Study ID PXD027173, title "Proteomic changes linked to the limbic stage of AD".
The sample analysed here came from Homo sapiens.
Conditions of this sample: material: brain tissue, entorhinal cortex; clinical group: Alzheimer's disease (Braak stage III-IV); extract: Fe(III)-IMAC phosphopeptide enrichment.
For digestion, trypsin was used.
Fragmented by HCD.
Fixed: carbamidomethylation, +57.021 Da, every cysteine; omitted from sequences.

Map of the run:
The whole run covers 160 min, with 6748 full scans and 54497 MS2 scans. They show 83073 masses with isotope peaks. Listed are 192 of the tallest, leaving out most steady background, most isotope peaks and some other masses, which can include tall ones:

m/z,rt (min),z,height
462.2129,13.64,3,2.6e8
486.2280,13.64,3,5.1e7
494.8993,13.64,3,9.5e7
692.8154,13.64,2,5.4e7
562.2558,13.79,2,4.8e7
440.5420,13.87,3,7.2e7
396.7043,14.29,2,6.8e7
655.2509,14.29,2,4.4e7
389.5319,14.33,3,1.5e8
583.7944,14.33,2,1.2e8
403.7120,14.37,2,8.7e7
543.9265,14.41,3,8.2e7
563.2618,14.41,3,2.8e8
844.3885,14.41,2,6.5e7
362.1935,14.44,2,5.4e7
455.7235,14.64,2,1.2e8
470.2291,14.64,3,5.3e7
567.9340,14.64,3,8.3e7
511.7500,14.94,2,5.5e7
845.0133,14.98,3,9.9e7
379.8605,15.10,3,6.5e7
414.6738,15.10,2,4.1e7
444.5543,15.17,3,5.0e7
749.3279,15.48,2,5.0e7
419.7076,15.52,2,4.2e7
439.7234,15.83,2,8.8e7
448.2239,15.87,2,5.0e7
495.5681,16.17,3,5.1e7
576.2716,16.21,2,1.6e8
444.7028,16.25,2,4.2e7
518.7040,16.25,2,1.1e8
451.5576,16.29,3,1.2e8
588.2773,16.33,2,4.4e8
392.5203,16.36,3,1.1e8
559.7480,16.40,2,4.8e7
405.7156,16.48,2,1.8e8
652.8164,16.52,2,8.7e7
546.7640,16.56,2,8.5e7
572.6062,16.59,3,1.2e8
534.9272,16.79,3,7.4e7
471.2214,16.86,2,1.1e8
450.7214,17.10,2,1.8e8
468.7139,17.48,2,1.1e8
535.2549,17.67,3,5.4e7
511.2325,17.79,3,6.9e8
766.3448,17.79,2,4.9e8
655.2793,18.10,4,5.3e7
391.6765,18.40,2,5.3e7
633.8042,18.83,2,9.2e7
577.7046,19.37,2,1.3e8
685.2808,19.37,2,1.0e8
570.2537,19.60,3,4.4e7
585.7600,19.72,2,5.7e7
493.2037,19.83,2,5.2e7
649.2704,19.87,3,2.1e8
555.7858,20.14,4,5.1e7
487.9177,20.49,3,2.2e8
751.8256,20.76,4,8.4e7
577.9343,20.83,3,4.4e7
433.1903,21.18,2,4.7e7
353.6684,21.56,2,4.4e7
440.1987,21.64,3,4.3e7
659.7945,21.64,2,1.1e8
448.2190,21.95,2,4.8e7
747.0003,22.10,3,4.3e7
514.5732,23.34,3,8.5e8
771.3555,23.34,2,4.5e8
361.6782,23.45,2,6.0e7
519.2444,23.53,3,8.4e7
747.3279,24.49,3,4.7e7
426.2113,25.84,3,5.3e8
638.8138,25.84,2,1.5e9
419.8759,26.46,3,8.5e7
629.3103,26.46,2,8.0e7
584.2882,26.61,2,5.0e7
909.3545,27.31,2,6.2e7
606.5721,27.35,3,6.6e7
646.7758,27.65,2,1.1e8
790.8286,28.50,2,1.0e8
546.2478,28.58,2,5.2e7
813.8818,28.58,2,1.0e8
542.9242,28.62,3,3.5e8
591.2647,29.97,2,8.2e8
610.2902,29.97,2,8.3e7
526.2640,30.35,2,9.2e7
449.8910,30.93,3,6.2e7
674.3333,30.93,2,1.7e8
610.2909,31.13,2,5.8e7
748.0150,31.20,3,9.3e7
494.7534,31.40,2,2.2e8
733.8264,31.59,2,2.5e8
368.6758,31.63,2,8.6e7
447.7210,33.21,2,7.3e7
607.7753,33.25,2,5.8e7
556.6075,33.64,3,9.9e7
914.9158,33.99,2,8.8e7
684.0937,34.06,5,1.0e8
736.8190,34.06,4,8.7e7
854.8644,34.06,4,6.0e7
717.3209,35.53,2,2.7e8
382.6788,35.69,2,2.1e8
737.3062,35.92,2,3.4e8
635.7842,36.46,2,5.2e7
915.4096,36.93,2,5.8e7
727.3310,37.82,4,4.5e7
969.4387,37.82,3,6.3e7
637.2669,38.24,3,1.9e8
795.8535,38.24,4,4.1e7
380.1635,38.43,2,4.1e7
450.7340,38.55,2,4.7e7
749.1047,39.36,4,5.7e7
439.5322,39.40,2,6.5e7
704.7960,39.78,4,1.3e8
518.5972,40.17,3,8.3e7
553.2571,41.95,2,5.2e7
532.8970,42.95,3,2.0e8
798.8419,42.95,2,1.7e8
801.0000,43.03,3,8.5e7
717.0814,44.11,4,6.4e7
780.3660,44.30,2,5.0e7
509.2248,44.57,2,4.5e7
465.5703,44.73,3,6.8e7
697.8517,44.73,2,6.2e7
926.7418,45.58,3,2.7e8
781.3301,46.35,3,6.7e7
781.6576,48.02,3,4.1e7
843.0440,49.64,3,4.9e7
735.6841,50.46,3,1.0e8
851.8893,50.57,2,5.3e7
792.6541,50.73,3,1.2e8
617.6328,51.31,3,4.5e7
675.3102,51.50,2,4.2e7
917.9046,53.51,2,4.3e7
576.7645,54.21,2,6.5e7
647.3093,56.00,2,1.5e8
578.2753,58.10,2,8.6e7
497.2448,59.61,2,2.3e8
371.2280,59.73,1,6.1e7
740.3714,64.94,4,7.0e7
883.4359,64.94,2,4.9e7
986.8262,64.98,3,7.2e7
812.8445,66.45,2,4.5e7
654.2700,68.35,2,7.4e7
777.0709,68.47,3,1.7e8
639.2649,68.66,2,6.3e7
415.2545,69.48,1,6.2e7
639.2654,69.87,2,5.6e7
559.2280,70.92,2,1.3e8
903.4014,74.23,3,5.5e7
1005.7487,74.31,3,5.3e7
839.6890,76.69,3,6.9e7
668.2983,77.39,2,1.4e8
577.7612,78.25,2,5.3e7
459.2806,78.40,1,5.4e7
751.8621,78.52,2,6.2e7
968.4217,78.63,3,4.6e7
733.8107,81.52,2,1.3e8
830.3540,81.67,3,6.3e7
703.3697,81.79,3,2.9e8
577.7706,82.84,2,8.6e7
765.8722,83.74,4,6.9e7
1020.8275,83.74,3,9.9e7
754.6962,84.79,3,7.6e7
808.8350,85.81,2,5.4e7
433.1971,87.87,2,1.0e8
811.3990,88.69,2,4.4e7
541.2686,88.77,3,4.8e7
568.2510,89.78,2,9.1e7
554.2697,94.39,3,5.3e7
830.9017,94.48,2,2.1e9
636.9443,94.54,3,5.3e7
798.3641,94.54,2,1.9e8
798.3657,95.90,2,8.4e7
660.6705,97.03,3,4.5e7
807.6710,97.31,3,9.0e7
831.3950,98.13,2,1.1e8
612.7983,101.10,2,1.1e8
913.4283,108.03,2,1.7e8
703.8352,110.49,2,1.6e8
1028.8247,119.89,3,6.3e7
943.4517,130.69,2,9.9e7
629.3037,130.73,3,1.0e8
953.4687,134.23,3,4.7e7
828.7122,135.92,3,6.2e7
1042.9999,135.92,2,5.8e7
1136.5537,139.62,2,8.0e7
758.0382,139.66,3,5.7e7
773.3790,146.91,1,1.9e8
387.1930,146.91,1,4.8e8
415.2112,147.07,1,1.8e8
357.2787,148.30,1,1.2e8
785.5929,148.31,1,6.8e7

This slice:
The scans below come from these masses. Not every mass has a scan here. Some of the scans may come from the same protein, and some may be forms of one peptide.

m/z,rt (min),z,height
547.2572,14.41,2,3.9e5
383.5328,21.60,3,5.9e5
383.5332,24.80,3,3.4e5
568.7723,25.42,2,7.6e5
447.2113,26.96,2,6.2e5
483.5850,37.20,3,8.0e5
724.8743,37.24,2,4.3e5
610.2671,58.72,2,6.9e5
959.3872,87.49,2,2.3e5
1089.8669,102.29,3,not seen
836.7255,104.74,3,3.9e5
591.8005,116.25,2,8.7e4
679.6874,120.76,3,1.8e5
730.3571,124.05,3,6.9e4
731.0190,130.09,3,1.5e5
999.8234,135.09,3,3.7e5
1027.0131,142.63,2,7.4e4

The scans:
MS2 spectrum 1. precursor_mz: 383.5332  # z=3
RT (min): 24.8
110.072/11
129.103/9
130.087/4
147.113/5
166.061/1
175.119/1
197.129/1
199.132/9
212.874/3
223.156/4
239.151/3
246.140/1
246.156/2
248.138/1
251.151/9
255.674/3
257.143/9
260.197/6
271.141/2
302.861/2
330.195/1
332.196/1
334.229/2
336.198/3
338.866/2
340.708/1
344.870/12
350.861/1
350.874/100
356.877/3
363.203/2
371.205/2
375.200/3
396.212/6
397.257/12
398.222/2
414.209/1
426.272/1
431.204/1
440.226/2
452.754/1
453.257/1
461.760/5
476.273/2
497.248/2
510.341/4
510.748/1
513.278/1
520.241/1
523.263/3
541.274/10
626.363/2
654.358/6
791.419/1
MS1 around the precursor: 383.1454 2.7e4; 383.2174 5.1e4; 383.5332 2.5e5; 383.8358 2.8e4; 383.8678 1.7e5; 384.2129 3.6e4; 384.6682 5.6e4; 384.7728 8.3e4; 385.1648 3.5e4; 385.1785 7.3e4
Candidates, best first:
1) VRDS(ph)TLHLK: fairly confident, 85%
2) VRDST(ph)LHLK: doubtful, 15%
Too few site-determining ions to place the modification firmly.
Matched peaks (first sequence): H immonium at 110.07, y1-H2O at 129.10, y1-NH3 at 130.09, y1 at 147.11, y3²⁺ at 199.13, int. LH-CO at 223.16, b2-NH3 at 239.15, int. LH at 251.15, y4²⁺ at 255.67, y2 at 260.20, b5-H3PO4²⁺ at 271.14, y6-H3PO4²⁺ at 340.71, p-H3PO4³⁺ at 350.87, b3 at 371.21, b7-H3PO4²⁺ at 396.21, y3 at 397.26, y7-H3PO4²⁺ at 398.22, b4-H3PO4 at 440.23, b8-H3PO4²⁺ at 452.75, b8-H3PO4²⁺ isotope at 453.26, y8-H3PO4²⁺ at 476.27, y4 at 510.34, b5-H3PO4 at 541.27, b6-H3PO4 at 654.36, b7-H3PO4 at 791.42

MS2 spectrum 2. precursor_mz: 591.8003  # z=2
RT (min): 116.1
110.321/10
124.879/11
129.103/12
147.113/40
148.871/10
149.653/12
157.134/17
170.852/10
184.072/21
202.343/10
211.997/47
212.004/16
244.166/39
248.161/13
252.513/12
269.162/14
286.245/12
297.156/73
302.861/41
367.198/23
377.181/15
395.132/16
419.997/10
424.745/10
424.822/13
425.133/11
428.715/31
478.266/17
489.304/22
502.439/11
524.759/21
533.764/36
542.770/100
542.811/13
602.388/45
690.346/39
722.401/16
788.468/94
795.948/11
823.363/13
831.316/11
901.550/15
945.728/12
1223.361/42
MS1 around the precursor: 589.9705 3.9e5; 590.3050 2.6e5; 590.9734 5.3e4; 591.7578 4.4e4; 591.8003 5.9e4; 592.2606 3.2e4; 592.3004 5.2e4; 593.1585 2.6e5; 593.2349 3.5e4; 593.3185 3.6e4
Candidates, best first:
1) S(ph)NIWLAAVTK: confident, 99%
Matched peaks: y1-H2O at 129.10, y1 at 147.11, b2-H3PO4 at 184.07, y2 at 248.16, b3-H3PO4 at 297.16, b3 at 395.13, y5 at 489.30, p-H3PO4²⁺ at 542.81, y6 at 602.39, y7 at 788.47, y8 at 901.55

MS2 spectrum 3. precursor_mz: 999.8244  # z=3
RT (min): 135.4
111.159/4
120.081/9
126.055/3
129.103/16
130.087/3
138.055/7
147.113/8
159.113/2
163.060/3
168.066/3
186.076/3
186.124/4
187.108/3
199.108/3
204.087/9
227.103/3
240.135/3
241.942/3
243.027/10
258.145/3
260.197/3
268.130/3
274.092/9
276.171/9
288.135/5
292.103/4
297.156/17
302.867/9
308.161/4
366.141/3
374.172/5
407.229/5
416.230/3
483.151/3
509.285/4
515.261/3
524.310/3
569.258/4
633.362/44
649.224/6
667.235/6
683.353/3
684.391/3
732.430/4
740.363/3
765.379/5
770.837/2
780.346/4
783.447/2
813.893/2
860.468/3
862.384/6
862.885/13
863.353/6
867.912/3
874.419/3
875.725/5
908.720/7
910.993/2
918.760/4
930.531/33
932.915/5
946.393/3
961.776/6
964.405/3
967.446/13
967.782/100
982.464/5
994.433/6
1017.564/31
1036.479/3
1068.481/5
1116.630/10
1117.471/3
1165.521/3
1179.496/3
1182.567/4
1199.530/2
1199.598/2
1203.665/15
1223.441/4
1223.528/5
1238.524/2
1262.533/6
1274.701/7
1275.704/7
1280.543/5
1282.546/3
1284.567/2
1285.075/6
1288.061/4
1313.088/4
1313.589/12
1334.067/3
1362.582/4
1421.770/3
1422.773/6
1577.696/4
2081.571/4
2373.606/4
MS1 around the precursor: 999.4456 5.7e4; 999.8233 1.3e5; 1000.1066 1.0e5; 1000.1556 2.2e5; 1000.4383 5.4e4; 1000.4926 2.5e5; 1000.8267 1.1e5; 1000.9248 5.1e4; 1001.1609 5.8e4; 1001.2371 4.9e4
Candidates, best first:
1) VSES(ph)PSPVTTNTPAQFASVSPTVPEFLK: fairly confident, 95%
Matched peaks: F immonium at 120.08, y1-H2O at 129.10, y1-NH3 at 130.09, y1 at 147.11, a2 at 159.11, b2 at 187.11, int. ASV-H2O at 240.14, int. ASV at 258.15, y2 at 260.20, int. PAQ at 297.16, int. PEF at 374.17, b4 at 483.15, y9²⁺ at 509.29, int. PAQFA at 515.26, b6-H3PO4 at 569.26, y5 at 633.36, b6-H2O at 649.22, b6 at 667.24, y6 at 732.43, b8-H3PO4 at 765.38, b8 at 863.35, y8 at 930.53, b9-H2O at 946.39, b9 at 964.41, y9 at 1017.56, y10 at 1116.63, b11 at 1179.50, b12-H3PO4 at 1182.57, y11 at 1203.67, b12-H2O at 1262.53, y12 at 1274.70, y12 isotope at 1275.70, b12 at 1280.54, y13 at 1421.77

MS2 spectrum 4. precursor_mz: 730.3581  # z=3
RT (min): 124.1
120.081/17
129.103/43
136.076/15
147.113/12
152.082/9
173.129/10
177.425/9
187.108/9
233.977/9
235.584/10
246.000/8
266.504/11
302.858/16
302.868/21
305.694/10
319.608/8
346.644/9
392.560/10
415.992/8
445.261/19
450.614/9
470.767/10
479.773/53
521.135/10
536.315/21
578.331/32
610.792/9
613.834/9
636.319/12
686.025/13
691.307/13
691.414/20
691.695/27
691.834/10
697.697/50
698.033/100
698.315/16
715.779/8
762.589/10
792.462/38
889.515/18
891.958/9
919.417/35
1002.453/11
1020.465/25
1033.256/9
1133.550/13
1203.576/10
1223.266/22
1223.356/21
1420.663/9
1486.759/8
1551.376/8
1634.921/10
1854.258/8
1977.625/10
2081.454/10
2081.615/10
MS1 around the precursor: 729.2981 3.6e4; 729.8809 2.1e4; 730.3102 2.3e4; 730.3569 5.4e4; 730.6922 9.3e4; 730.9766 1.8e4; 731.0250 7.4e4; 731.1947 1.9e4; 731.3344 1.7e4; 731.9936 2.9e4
Candidates, best first:
1) KFNGEDIDTIS(ph)PTLGFNIK: confident, 99%
Matched peaks: F immonium at 120.08, y1-H2O at 129.10, y1 at 147.11, y8²⁺ at 445.26, y9-H3PO4²⁺ at 479.77, y10-H3PO4²⁺ at 536.32, y5 at 578.33, b6 at 691.31, y6 at 691.41, p-H3PO4³⁺ at 697.70, p-H3PO4³⁺ isotope at 698.03, y7 at 792.46, y8 at 889.52, b8 at 919.42, b9-H2O at 1002.45, b9 at 1020.47, b10 at 1133.55

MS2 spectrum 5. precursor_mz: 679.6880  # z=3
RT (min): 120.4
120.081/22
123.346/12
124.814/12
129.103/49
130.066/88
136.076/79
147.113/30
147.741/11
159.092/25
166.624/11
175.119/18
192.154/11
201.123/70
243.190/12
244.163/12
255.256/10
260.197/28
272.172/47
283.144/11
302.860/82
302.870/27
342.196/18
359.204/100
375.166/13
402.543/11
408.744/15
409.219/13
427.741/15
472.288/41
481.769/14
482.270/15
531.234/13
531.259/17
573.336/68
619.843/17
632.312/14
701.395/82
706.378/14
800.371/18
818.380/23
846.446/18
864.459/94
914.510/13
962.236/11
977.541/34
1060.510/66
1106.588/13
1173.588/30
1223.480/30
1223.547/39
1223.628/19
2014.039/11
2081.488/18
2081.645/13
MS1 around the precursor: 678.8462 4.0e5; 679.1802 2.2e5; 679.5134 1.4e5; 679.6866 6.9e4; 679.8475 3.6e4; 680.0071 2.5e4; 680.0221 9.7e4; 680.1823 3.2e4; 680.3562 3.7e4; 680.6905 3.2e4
Candidates, best first:
1) KQS(ph)PPLSLEIYQTLSPR: fairly confident, 95%
Matched peaks: b2-H2O²⁺ at 120.08, Y immonium at 136.08, y1 at 175.12, int. LS at 201.12, y2 at 272.17, y6-H2O²⁺ at 342.20, y3 at 359.20, y4 at 472.29, b9-H3PO4²⁺ at 481.77, b9-H3PO4²⁺ isotope at 482.27, y5 at 573.34, b11-H3PO4²⁺ at 619.84, y6 at 701.40, b7-H2O at 800.37, b7 at 818.38, y7-H2O at 846.45, y7 at 864.46, y8 at 977.54, b9 at 1060.51, y9 at 1106.59, b10 at 1173.59

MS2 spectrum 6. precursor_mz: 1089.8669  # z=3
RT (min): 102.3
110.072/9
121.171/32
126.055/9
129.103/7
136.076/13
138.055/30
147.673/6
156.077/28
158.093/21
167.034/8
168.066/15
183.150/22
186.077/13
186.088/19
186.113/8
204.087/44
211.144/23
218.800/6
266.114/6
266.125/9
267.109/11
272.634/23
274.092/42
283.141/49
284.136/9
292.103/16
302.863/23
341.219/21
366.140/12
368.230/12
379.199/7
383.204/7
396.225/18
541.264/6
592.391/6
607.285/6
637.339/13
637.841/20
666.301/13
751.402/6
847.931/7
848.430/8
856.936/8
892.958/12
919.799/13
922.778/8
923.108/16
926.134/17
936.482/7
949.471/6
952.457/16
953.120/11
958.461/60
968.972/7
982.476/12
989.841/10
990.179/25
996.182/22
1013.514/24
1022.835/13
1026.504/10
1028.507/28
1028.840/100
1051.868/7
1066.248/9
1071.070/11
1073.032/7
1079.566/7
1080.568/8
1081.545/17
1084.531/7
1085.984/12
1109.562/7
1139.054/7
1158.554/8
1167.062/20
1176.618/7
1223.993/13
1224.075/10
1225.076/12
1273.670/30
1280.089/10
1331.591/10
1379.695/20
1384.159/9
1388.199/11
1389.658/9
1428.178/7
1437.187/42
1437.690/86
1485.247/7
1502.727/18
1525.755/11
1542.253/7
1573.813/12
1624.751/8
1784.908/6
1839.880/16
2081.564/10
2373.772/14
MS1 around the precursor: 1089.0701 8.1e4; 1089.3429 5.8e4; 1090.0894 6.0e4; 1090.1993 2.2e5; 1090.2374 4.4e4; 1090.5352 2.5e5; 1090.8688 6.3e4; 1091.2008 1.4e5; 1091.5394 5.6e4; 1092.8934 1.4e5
Candidates, best first:
1) NAPLPSLQNGPNTPNKPSS(ph)PPPPQQFVVQH: leaning, 70%
2) NAPLPSLQNGPNTPNKPS(ph)SPPPPQQFVVQH: doubtful, 15%
Too few site-determining ions to place the modification firmly.
Matched peaks (first sequence): H immonium at 110.07, y1 at 156.08, a2 at 158.09, b2 at 186.09, b3-NH3 at 266.11, y2-H2O at 266.13, y2-NH3 at 267.11, b3 at 283.14, y2 at 284.14, a4 at 368.23, y3 at 383.20, b4 at 396.23, y11²⁺ at 637.34, y11²⁺ isotope at 637.84, y17²⁺ at 982.48, y9 at 1079.57, y9 isotope at 1080.57, y21-NH3²⁺ at 1158.55, y21²⁺ at 1167.06, y10 at 1176.62, y22²⁺ at 1224.08, y11 at 1273.67, y26-NH3²⁺ at 1428.18, y14 at 1624.75

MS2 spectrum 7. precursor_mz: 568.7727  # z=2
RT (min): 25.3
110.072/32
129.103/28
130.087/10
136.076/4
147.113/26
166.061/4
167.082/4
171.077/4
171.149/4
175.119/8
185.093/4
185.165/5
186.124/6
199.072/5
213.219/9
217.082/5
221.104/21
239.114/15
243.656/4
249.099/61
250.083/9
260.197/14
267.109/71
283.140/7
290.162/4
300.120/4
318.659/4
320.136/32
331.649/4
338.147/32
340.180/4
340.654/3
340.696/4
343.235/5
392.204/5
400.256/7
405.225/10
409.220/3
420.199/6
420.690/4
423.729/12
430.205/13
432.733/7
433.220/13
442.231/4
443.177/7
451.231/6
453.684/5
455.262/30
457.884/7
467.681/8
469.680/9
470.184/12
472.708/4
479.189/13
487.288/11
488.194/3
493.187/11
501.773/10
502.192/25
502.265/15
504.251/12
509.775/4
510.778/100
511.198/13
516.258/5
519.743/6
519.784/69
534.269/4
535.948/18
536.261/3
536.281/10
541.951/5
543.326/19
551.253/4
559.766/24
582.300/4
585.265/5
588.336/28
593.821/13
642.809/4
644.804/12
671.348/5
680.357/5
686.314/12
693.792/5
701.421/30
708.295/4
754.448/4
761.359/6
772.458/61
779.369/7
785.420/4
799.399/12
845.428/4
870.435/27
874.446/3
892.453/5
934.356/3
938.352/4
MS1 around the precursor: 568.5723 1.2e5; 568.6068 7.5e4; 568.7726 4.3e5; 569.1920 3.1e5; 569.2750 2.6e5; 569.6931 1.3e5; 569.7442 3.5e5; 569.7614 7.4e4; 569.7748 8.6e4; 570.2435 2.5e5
Candidates, best first:
1) EHALTSGT(ph)IK: fairly confident, 90%
2) EHALTS(ph)GTIK: doubtful, 5%
Too few site-determining ions to place the modification firmly.
Matched peaks (first sequence): H immonium at 110.07, y1-H2O at 129.10, y1-NH3 at 130.09, y1 at 147.11, a2 at 239.11, b2-H2O at 249.10, y2 at 260.20, b2 at 267.11, b3-H2O at 320.14, b3 at 338.15, y3-H3PO4 at 343.24, y4-H3PO4 at 400.26, b4-H2O at 433.22, b4 at 451.23, y9-H3PO4²⁺ at 455.26, y5-H3PO4 at 487.29, y9²⁺ at 504.25, p-H3PO4²⁺ at 519.78, b5-H2O at 534.27, p-H2O²⁺ at 559.77, y5 at 585.27, y6-H3PO4 at 588.34, y6 at 686.31, y7-H3PO4 at 701.42, y8-H3PO4 at 772.46, b8-H3PO4 at 779.37, y7 at 799.40, y8 at 870.44, b9-H3PO4 at 892.45

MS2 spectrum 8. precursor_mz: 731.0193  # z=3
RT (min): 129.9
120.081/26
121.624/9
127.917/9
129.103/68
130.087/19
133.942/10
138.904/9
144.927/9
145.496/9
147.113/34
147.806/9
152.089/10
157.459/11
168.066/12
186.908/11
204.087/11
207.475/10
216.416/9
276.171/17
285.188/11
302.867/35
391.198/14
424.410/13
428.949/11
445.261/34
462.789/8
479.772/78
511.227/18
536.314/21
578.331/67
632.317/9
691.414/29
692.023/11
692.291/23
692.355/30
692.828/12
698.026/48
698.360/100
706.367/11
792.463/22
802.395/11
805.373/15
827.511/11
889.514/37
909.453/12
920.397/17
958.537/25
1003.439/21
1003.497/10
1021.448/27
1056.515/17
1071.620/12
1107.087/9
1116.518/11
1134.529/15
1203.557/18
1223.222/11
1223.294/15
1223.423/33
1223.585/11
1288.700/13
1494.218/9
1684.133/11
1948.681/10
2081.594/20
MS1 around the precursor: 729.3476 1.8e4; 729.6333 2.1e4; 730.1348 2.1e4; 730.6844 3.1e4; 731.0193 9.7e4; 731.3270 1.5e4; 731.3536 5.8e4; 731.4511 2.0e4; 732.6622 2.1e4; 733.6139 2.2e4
Candidates, best first:
1) KFN(deam)GEDIDTIS(ph)PTLGFNIK at M+1: fairly confident, 90%
Matched peaks: F immonium at 120.08, y1-H2O at 129.10, y1-NH3 at 130.09, y1 at 147.11, b2 at 276.17, b3 at 391.20, y8²⁺ at 445.26, y9-H3PO4²⁺ at 479.77, b9²⁺ at 511.23, y10-H3PO4²⁺ at 536.31, y5 at 578.33, y6 at 691.41, b6 at 692.29, p-H3PO4³⁺ at 698.03, p-H3PO4³⁺ isotope at 698.36, y7 at 792.46, b7 at 805.37, y8 at 889.51, b8 at 920.40, y9-H3PO4 at 958.54, b9-H2O at 1003.44, b9 at 1021.45, y9 at 1056.52, y10-H3PO4 at 1071.62, b10-H2O at 1116.52, b10 at 1134.53, b11-H3PO4 at 1203.56

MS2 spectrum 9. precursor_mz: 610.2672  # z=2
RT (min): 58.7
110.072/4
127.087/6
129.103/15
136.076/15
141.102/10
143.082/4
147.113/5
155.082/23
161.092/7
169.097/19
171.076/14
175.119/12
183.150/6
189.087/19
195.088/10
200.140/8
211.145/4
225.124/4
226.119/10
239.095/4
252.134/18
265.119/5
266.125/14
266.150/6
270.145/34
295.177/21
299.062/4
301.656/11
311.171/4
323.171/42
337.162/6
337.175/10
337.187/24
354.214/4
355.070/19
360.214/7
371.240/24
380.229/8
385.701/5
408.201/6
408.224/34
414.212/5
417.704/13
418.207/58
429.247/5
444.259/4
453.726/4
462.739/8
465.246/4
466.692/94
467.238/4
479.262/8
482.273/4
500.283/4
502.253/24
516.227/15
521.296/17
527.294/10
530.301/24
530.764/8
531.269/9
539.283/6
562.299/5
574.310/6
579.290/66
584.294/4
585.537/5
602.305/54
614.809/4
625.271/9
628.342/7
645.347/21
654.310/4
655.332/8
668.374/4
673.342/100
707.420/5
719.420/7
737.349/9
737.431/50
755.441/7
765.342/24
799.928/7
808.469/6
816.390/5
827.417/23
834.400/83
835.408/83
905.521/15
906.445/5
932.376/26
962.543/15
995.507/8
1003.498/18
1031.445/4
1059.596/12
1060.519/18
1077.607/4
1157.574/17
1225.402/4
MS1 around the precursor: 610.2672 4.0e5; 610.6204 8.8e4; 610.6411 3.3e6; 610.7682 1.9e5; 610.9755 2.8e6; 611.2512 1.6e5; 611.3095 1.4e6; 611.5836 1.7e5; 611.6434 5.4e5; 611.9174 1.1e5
Candidates, best first:
1) STVPT(ph)DFSSAK: fairly confident, 85%
2) STVPTDFSS(ph)AK: doubtful, 10%
3) STVPTDFS(ph)SAK: doubtful, 5%
Too few site-determining ions to place the modification firmly.
Matched peaks (first sequence): y1-H2O at 129.10, y1 at 147.11, a2 at 161.09, b2-H2O at 171.08, b2 at 189.09, y2-H2O at 200.14, y5²⁺ at 270.15, y8-H3PO4²⁺ at 417.70, y8²⁺ at 466.69, y9-H3PO4²⁺ at 467.24, y9²⁺ at 516.23, y5 at 539.28, y6 at 654.31, y7-H3PO4 at 737.35, y8-H3PO4 at 834.40, y8-H3PO4 isotope at 835.41, y8 at 932.38, y9 at 1031.45

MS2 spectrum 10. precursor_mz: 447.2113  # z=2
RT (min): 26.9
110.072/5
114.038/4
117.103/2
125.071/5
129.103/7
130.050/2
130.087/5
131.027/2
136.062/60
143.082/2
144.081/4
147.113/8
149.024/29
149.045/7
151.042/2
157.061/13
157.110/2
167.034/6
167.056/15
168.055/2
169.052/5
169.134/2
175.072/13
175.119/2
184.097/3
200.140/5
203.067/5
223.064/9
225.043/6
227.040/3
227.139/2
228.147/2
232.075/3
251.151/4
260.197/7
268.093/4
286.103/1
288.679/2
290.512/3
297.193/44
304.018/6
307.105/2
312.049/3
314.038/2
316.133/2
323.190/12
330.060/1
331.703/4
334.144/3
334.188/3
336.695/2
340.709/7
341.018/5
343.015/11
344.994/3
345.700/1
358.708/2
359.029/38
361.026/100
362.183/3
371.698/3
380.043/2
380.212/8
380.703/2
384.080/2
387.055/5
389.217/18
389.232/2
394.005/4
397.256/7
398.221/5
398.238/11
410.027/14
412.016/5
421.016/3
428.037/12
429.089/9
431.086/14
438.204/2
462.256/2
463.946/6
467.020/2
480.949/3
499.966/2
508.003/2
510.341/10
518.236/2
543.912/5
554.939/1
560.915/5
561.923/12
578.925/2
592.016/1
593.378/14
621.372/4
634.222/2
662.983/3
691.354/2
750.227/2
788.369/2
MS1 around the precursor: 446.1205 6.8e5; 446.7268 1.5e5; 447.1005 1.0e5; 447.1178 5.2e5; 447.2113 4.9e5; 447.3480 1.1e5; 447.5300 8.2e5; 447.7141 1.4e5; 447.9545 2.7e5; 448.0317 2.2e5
Against scan 1, the neutral mass is about 255.17 Da lighter. The peaks in common include that scan's y1, y2, y3 and y4.
Candidates, best first:
1) DST(ph)LHLK: confident, 99%
Matched peaks: H immonium at 110.07, y1-H2O at 129.10, y1-NH3 at 130.09, y1 at 147.11, a2 at 175.07, b2 at 203.07, y2 at 260.20, b3-H3PO4 at 286.10, y5-H3PO4²⁺ at 297.19, y6-H3PO4²⁺ at 340.71, b3 at 384.08, y3 at 397.26, p-H3PO4²⁺ at 398.22, p-H2O²⁺ at 438.20, y4 at 510.34, y5-H3PO4 at 593.38, b5 at 634.22, y5 at 691.35

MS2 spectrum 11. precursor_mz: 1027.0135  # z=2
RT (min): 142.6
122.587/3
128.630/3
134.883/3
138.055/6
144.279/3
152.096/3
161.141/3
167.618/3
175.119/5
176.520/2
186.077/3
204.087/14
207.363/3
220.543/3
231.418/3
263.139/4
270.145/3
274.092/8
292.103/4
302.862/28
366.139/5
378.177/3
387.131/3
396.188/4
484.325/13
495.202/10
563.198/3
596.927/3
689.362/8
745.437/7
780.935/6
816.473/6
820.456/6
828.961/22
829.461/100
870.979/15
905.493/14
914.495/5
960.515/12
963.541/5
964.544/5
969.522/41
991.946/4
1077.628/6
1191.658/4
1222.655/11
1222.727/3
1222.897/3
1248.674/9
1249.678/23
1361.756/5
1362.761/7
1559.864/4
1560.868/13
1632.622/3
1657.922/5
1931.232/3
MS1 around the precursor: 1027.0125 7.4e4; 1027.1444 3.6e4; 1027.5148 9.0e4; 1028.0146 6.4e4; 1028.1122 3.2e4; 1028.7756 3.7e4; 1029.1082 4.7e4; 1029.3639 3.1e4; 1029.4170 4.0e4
Candidates, best first:
1) GAST(ph)PPTLGDLFAGGFPVLR: leaning, 80%
2) GAS(ph)TPPTLGDLFAGGFPVLR: doubtful, 15%
Too few site-determining ions to place the modification firmly.
Matched peaks (first sequence): y1 at 175.12, b5-H3PO4 at 396.19, y4 at 484.33, y7 at 745.44, y8 at 816.47, y16²⁺ at 828.96, y9 at 963.54, y9 isotope at 964.54, y11 at 1191.66, y12 at 1248.67, y13 at 1361.76, y13 isotope at 1362.76, y15 at 1559.86

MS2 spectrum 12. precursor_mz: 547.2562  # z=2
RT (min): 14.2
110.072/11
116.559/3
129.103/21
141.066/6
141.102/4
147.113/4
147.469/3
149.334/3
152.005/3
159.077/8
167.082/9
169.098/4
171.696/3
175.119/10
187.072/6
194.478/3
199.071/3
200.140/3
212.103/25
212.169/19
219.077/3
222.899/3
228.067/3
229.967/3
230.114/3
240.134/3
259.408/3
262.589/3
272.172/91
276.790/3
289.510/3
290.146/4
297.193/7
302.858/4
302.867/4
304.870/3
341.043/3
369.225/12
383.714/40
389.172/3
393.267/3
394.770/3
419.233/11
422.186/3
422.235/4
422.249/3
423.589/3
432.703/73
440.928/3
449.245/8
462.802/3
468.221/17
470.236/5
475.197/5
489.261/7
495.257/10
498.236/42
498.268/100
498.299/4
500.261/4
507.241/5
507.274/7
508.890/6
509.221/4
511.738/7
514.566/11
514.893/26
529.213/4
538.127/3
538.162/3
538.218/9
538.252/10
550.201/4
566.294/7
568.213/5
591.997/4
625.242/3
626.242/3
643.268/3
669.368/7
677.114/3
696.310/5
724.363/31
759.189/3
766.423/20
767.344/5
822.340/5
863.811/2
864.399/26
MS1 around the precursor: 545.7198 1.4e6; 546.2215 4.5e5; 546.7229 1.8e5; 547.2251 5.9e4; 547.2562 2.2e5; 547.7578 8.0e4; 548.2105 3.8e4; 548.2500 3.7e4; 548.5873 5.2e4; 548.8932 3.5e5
Candidates, best first:
1) ASAPAKES(ph)PR: confident, 99%
Matched peaks: b2-H2O at 141.07, int. AP-CO at 141.10, b2 at 159.08, int. AP at 169.10, y1 at 175.12, int. AK at 200.14, b3-H2O at 212.10, b3 at 230.11, int. APA at 240.13, y2 at 272.17, int. PAK at 297.19, y7-H3PO4²⁺ at 383.71, y8-H3PO4²⁺ at 419.23, y7²⁺ at 432.70, y8²⁺ at 468.22, y4-H3PO4 at 470.24, p-H3PO4²⁺ at 498.27, y9²⁺ at 511.74, p-H2O²⁺ at 538.25, y4-H2O at 550.20, y4 at 568.21, y6-H3PO4 at 669.37, y5 at 696.31, b8-H3PO4 at 724.36, y7-H3PO4 at 766.42, y6 at 767.34, b8 at 822.34, y7 at 864.40

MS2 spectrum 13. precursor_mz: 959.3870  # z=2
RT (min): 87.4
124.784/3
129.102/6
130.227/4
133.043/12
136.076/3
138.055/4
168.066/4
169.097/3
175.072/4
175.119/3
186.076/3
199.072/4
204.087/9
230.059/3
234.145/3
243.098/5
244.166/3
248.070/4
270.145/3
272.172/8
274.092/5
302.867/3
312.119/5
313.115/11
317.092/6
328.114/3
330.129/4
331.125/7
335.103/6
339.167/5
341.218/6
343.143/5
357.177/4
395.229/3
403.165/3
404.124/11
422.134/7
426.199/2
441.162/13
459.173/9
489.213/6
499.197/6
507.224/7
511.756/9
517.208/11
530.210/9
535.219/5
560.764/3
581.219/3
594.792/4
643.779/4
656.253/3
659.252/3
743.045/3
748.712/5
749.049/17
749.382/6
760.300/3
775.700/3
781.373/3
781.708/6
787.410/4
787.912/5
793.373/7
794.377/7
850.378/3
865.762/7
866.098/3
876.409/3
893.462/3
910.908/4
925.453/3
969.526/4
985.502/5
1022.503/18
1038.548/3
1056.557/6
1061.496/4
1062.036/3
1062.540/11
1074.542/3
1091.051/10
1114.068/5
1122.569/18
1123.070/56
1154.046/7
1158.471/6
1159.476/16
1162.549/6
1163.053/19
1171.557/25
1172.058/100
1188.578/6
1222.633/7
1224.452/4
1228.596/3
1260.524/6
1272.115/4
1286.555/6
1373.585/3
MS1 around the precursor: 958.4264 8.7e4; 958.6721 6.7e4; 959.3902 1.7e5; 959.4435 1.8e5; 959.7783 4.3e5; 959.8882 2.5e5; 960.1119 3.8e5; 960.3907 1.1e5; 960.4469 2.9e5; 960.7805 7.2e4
Candidates, best first:
1) (ac)-AESEAETPST(ph)PGEFESK: leaning, 80%
2) (ac)-AESEAETPS(ph)TPGEFESK: doubtful, 10%
Too few site-determining ions to place the modification firmly.
Matched peaks (first sequence): y1-H2O at 129.10, y2 at 234.15, b2 at 243.10, b3-H2O at 312.12, b3 at 330.13, b4-H2O at 441.16, b4 at 459.17, b5 at 530.21, b6 at 659.25, b7 at 760.30, y7 at 793.37, y7 isotope at 794.38, y8-H3PO4 at 876.41, y10 at 1158.47

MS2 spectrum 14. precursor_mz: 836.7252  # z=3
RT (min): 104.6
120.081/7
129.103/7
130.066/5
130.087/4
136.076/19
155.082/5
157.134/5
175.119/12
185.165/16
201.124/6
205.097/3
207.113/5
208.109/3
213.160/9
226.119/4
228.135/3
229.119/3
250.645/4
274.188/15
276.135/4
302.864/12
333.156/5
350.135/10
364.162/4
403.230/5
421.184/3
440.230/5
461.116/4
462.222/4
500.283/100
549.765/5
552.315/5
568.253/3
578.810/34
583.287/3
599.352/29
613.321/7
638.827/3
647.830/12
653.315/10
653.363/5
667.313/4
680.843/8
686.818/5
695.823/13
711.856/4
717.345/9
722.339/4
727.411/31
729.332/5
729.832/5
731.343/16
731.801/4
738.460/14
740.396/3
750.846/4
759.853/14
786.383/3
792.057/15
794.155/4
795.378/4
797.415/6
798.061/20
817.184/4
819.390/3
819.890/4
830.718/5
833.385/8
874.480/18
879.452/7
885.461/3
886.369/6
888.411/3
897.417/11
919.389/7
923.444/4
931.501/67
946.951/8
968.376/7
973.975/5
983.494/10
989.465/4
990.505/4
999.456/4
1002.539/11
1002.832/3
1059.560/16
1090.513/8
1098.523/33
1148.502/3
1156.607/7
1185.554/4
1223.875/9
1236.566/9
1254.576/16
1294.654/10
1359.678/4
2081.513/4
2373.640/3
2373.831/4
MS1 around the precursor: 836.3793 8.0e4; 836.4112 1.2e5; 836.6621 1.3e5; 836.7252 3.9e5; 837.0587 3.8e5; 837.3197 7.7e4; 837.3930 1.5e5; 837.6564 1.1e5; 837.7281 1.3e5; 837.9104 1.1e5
Candidates, best first:
1) VITTHTSGWDSS(ph)PGAGFQVPEVR: confident, 98%
Matched peaks: F immonium at 120.08, int. PG at 155.08, y1 at 175.12, a2 at 185.17, int. EV-CO at 201.12, int. GF at 205.10, b2 at 213.16, int. PGA at 226.12, int. QV at 228.14, int. EV at 229.12, y4²⁺ at 250.65, y2 at 274.19, int. FQ at 276.14, int. GFQ at 333.16, y3 at 403.23, y4 at 500.28, b10²⁺ at 549.77, b5 at 552.32, y11²⁺ at 578.81, y5 at 599.35, y12-H3PO4²⁺ at 613.32, b6 at 653.36, y6 at 727.41, b7 at 740.40, b8 at 797.42, p-H2O³⁺ at 830.72, y7 at 874.48, y8 at 931.50, b9 at 983.49, y9 at 1002.54, y10 at 1059.56, b10 at 1098.52, y21²⁺ at 1148.50, y11 at 1156.61, b11 at 1185.55, b12-H3PO4 at 1254.58

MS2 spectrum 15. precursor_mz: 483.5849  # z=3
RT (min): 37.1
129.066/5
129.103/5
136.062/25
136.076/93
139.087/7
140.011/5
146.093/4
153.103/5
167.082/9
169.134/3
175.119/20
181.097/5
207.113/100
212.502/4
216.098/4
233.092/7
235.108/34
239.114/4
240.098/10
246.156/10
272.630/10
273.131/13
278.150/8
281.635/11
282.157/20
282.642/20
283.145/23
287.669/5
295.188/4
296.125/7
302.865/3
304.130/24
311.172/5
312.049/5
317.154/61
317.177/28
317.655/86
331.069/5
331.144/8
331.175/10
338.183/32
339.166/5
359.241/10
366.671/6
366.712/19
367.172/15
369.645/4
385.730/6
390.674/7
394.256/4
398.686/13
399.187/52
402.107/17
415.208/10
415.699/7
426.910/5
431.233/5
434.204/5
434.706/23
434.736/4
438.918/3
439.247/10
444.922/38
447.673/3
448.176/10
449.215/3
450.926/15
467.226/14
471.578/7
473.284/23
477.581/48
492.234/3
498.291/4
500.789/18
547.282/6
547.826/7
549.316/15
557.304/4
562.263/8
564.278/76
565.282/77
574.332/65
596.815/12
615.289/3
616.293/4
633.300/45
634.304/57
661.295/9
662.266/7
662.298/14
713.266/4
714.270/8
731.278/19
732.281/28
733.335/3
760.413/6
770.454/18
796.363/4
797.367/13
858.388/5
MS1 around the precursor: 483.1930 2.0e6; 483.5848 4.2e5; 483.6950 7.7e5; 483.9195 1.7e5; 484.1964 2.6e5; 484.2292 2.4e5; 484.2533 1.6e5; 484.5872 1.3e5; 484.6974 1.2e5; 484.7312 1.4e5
Candidates, best first:
1) QQVRS(ph)PVTNIAR: confident, 99%
Matched peaks: y1 at 175.12, b2-H2O at 239.11, b2-NH3 at 240.10, y2 at 246.16, y5²⁺ at 287.67, b5-H2O²⁺ at 331.14, b3-H2O at 338.18, b3-NH3 at 339.17, y3 at 359.24, y7²⁺ at 385.73, p-H3PO4³⁺ at 450.93, y4 at 473.28, p-H2O³⁺ at 477.58, y9-H3PO4²⁺ at 498.29, y9²⁺ at 547.28, y10-H3PO4²⁺ at 547.83, y5-NH3 at 557.30, y5 at 574.33, y10²⁺ at 596.82, b5-NH3 at 662.27, y7 at 770.45, b7-NH3 at 858.39

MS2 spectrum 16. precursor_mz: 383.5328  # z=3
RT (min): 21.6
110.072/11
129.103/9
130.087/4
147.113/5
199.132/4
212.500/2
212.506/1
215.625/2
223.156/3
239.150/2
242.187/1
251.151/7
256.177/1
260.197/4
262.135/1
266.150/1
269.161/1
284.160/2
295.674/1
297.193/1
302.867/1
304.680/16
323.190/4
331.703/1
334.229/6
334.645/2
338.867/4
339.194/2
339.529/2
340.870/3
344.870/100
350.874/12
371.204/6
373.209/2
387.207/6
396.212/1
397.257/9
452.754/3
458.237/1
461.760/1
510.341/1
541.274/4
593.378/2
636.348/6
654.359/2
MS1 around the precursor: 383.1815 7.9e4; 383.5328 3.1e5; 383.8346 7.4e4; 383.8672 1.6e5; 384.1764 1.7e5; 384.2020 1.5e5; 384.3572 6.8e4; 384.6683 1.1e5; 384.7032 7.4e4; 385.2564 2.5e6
Same precursor as scan 1, but 3 min earlier. A modification may sit on another residue here, which would move the fragments between the two sites. The peaks in common include that scan's b3, y1, y2, y3, y3²⁺ and y4.
Candidates, best first:
1) VRDST(ph)LHLK: confident, 98%
Matched peaks: H immonium at 110.07, y1-H2O at 129.10, y1-NH3 at 130.09, y1 at 147.11, y3²⁺ at 199.13, b2-NH3 at 239.15, y2-H2O at 242.19, b2 at 256.18, y2 at 260.20, y5-H3PO4²⁺ at 297.19, p-H3PO4³⁺ at 350.87, b3 at 371.20, b7-H3PO4²⁺ at 396.21, y3 at 397.26, b8-H3PO4²⁺ at 452.75, b4 at 458.24, y4 at 510.34, b5-H3PO4 at 541.27, y5-H3PO4 at 593.38, b6-H3PO4 at 654.36

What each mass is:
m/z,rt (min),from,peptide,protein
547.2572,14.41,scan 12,ASAPAKES(ph)PR,TCOF1
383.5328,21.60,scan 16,VRDST(ph)LHLK,ITPR2
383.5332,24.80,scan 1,VRDS(ph)TLHLK (site uncertain),ITPR2
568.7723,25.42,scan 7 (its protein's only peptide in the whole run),EHALTSGT(ph)IK (site uncertain),ELOC (rests on one peptide)
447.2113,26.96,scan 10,DST(ph)LHLK,ITPR2
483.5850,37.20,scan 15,QQVRS(ph)PVTNIAR,AP2M1
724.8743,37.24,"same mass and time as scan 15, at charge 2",QQVRS(ph)PVTNIAR,AP2M1
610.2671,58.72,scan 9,STVPT(ph)DFSSAK (site uncertain),CD47
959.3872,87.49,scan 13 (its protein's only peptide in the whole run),(ac)-AESEAETPST(ph)PGEFESK (site uncertain),SULT4A1 (rests on one peptide)
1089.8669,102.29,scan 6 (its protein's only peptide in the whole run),NAPLPSLQNGPNTPNKPSS(ph)PPPPQQFVVQH (site uncertain),MRTFB (rests on one peptide)
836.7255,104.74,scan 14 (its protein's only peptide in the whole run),VITTHTSGWDSS(ph)PGAGFQVPEVR,MAP6D1 (rests on one peptide)
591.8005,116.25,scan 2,S(ph)NIWLAAVTK,AP2M1
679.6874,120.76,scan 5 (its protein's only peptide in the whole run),KQS(ph)PPLSLEIYQTLSPR,STIM2 (rests on one peptide)
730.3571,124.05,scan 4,KFNGEDIDTIS(ph)PTLGFNIK,ARL2
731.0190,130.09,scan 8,KFN(deam)GEDIDTIS(ph)PTLGFNIK at M+1,ARL2
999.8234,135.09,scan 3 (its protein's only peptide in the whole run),VSES(ph)PSPVTTNTPAQFASVSPTVPEFLK,MRTFB (rests on one peptide)
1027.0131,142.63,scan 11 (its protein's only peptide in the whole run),GAST(ph)PPTLGDLFAGGFPVLR (site uncertain),WIPF3 (rests on one peptide)

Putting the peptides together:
- Scans 1, 10 and 16: 2 peptides of Inositol 1,4,5-trisphosphate-gated calcium channel ITPR2 (ITPR2, Q14571). These scans cover residues 1852-1860 of its 2701 residues.
- Scans 2 and 15: 2 peptides of AP-2 complex subunit mu (AP2M1, Q96CW1). These scans cover residues 41-52 and 61-70 of its 435 residues.
- Scans 3 and 6: 2 peptides of Myocardin-related transcription factor B (MRTFB, Q9ULH7). These scans cover residues 206-233 and 829-858 of its 1088 residues.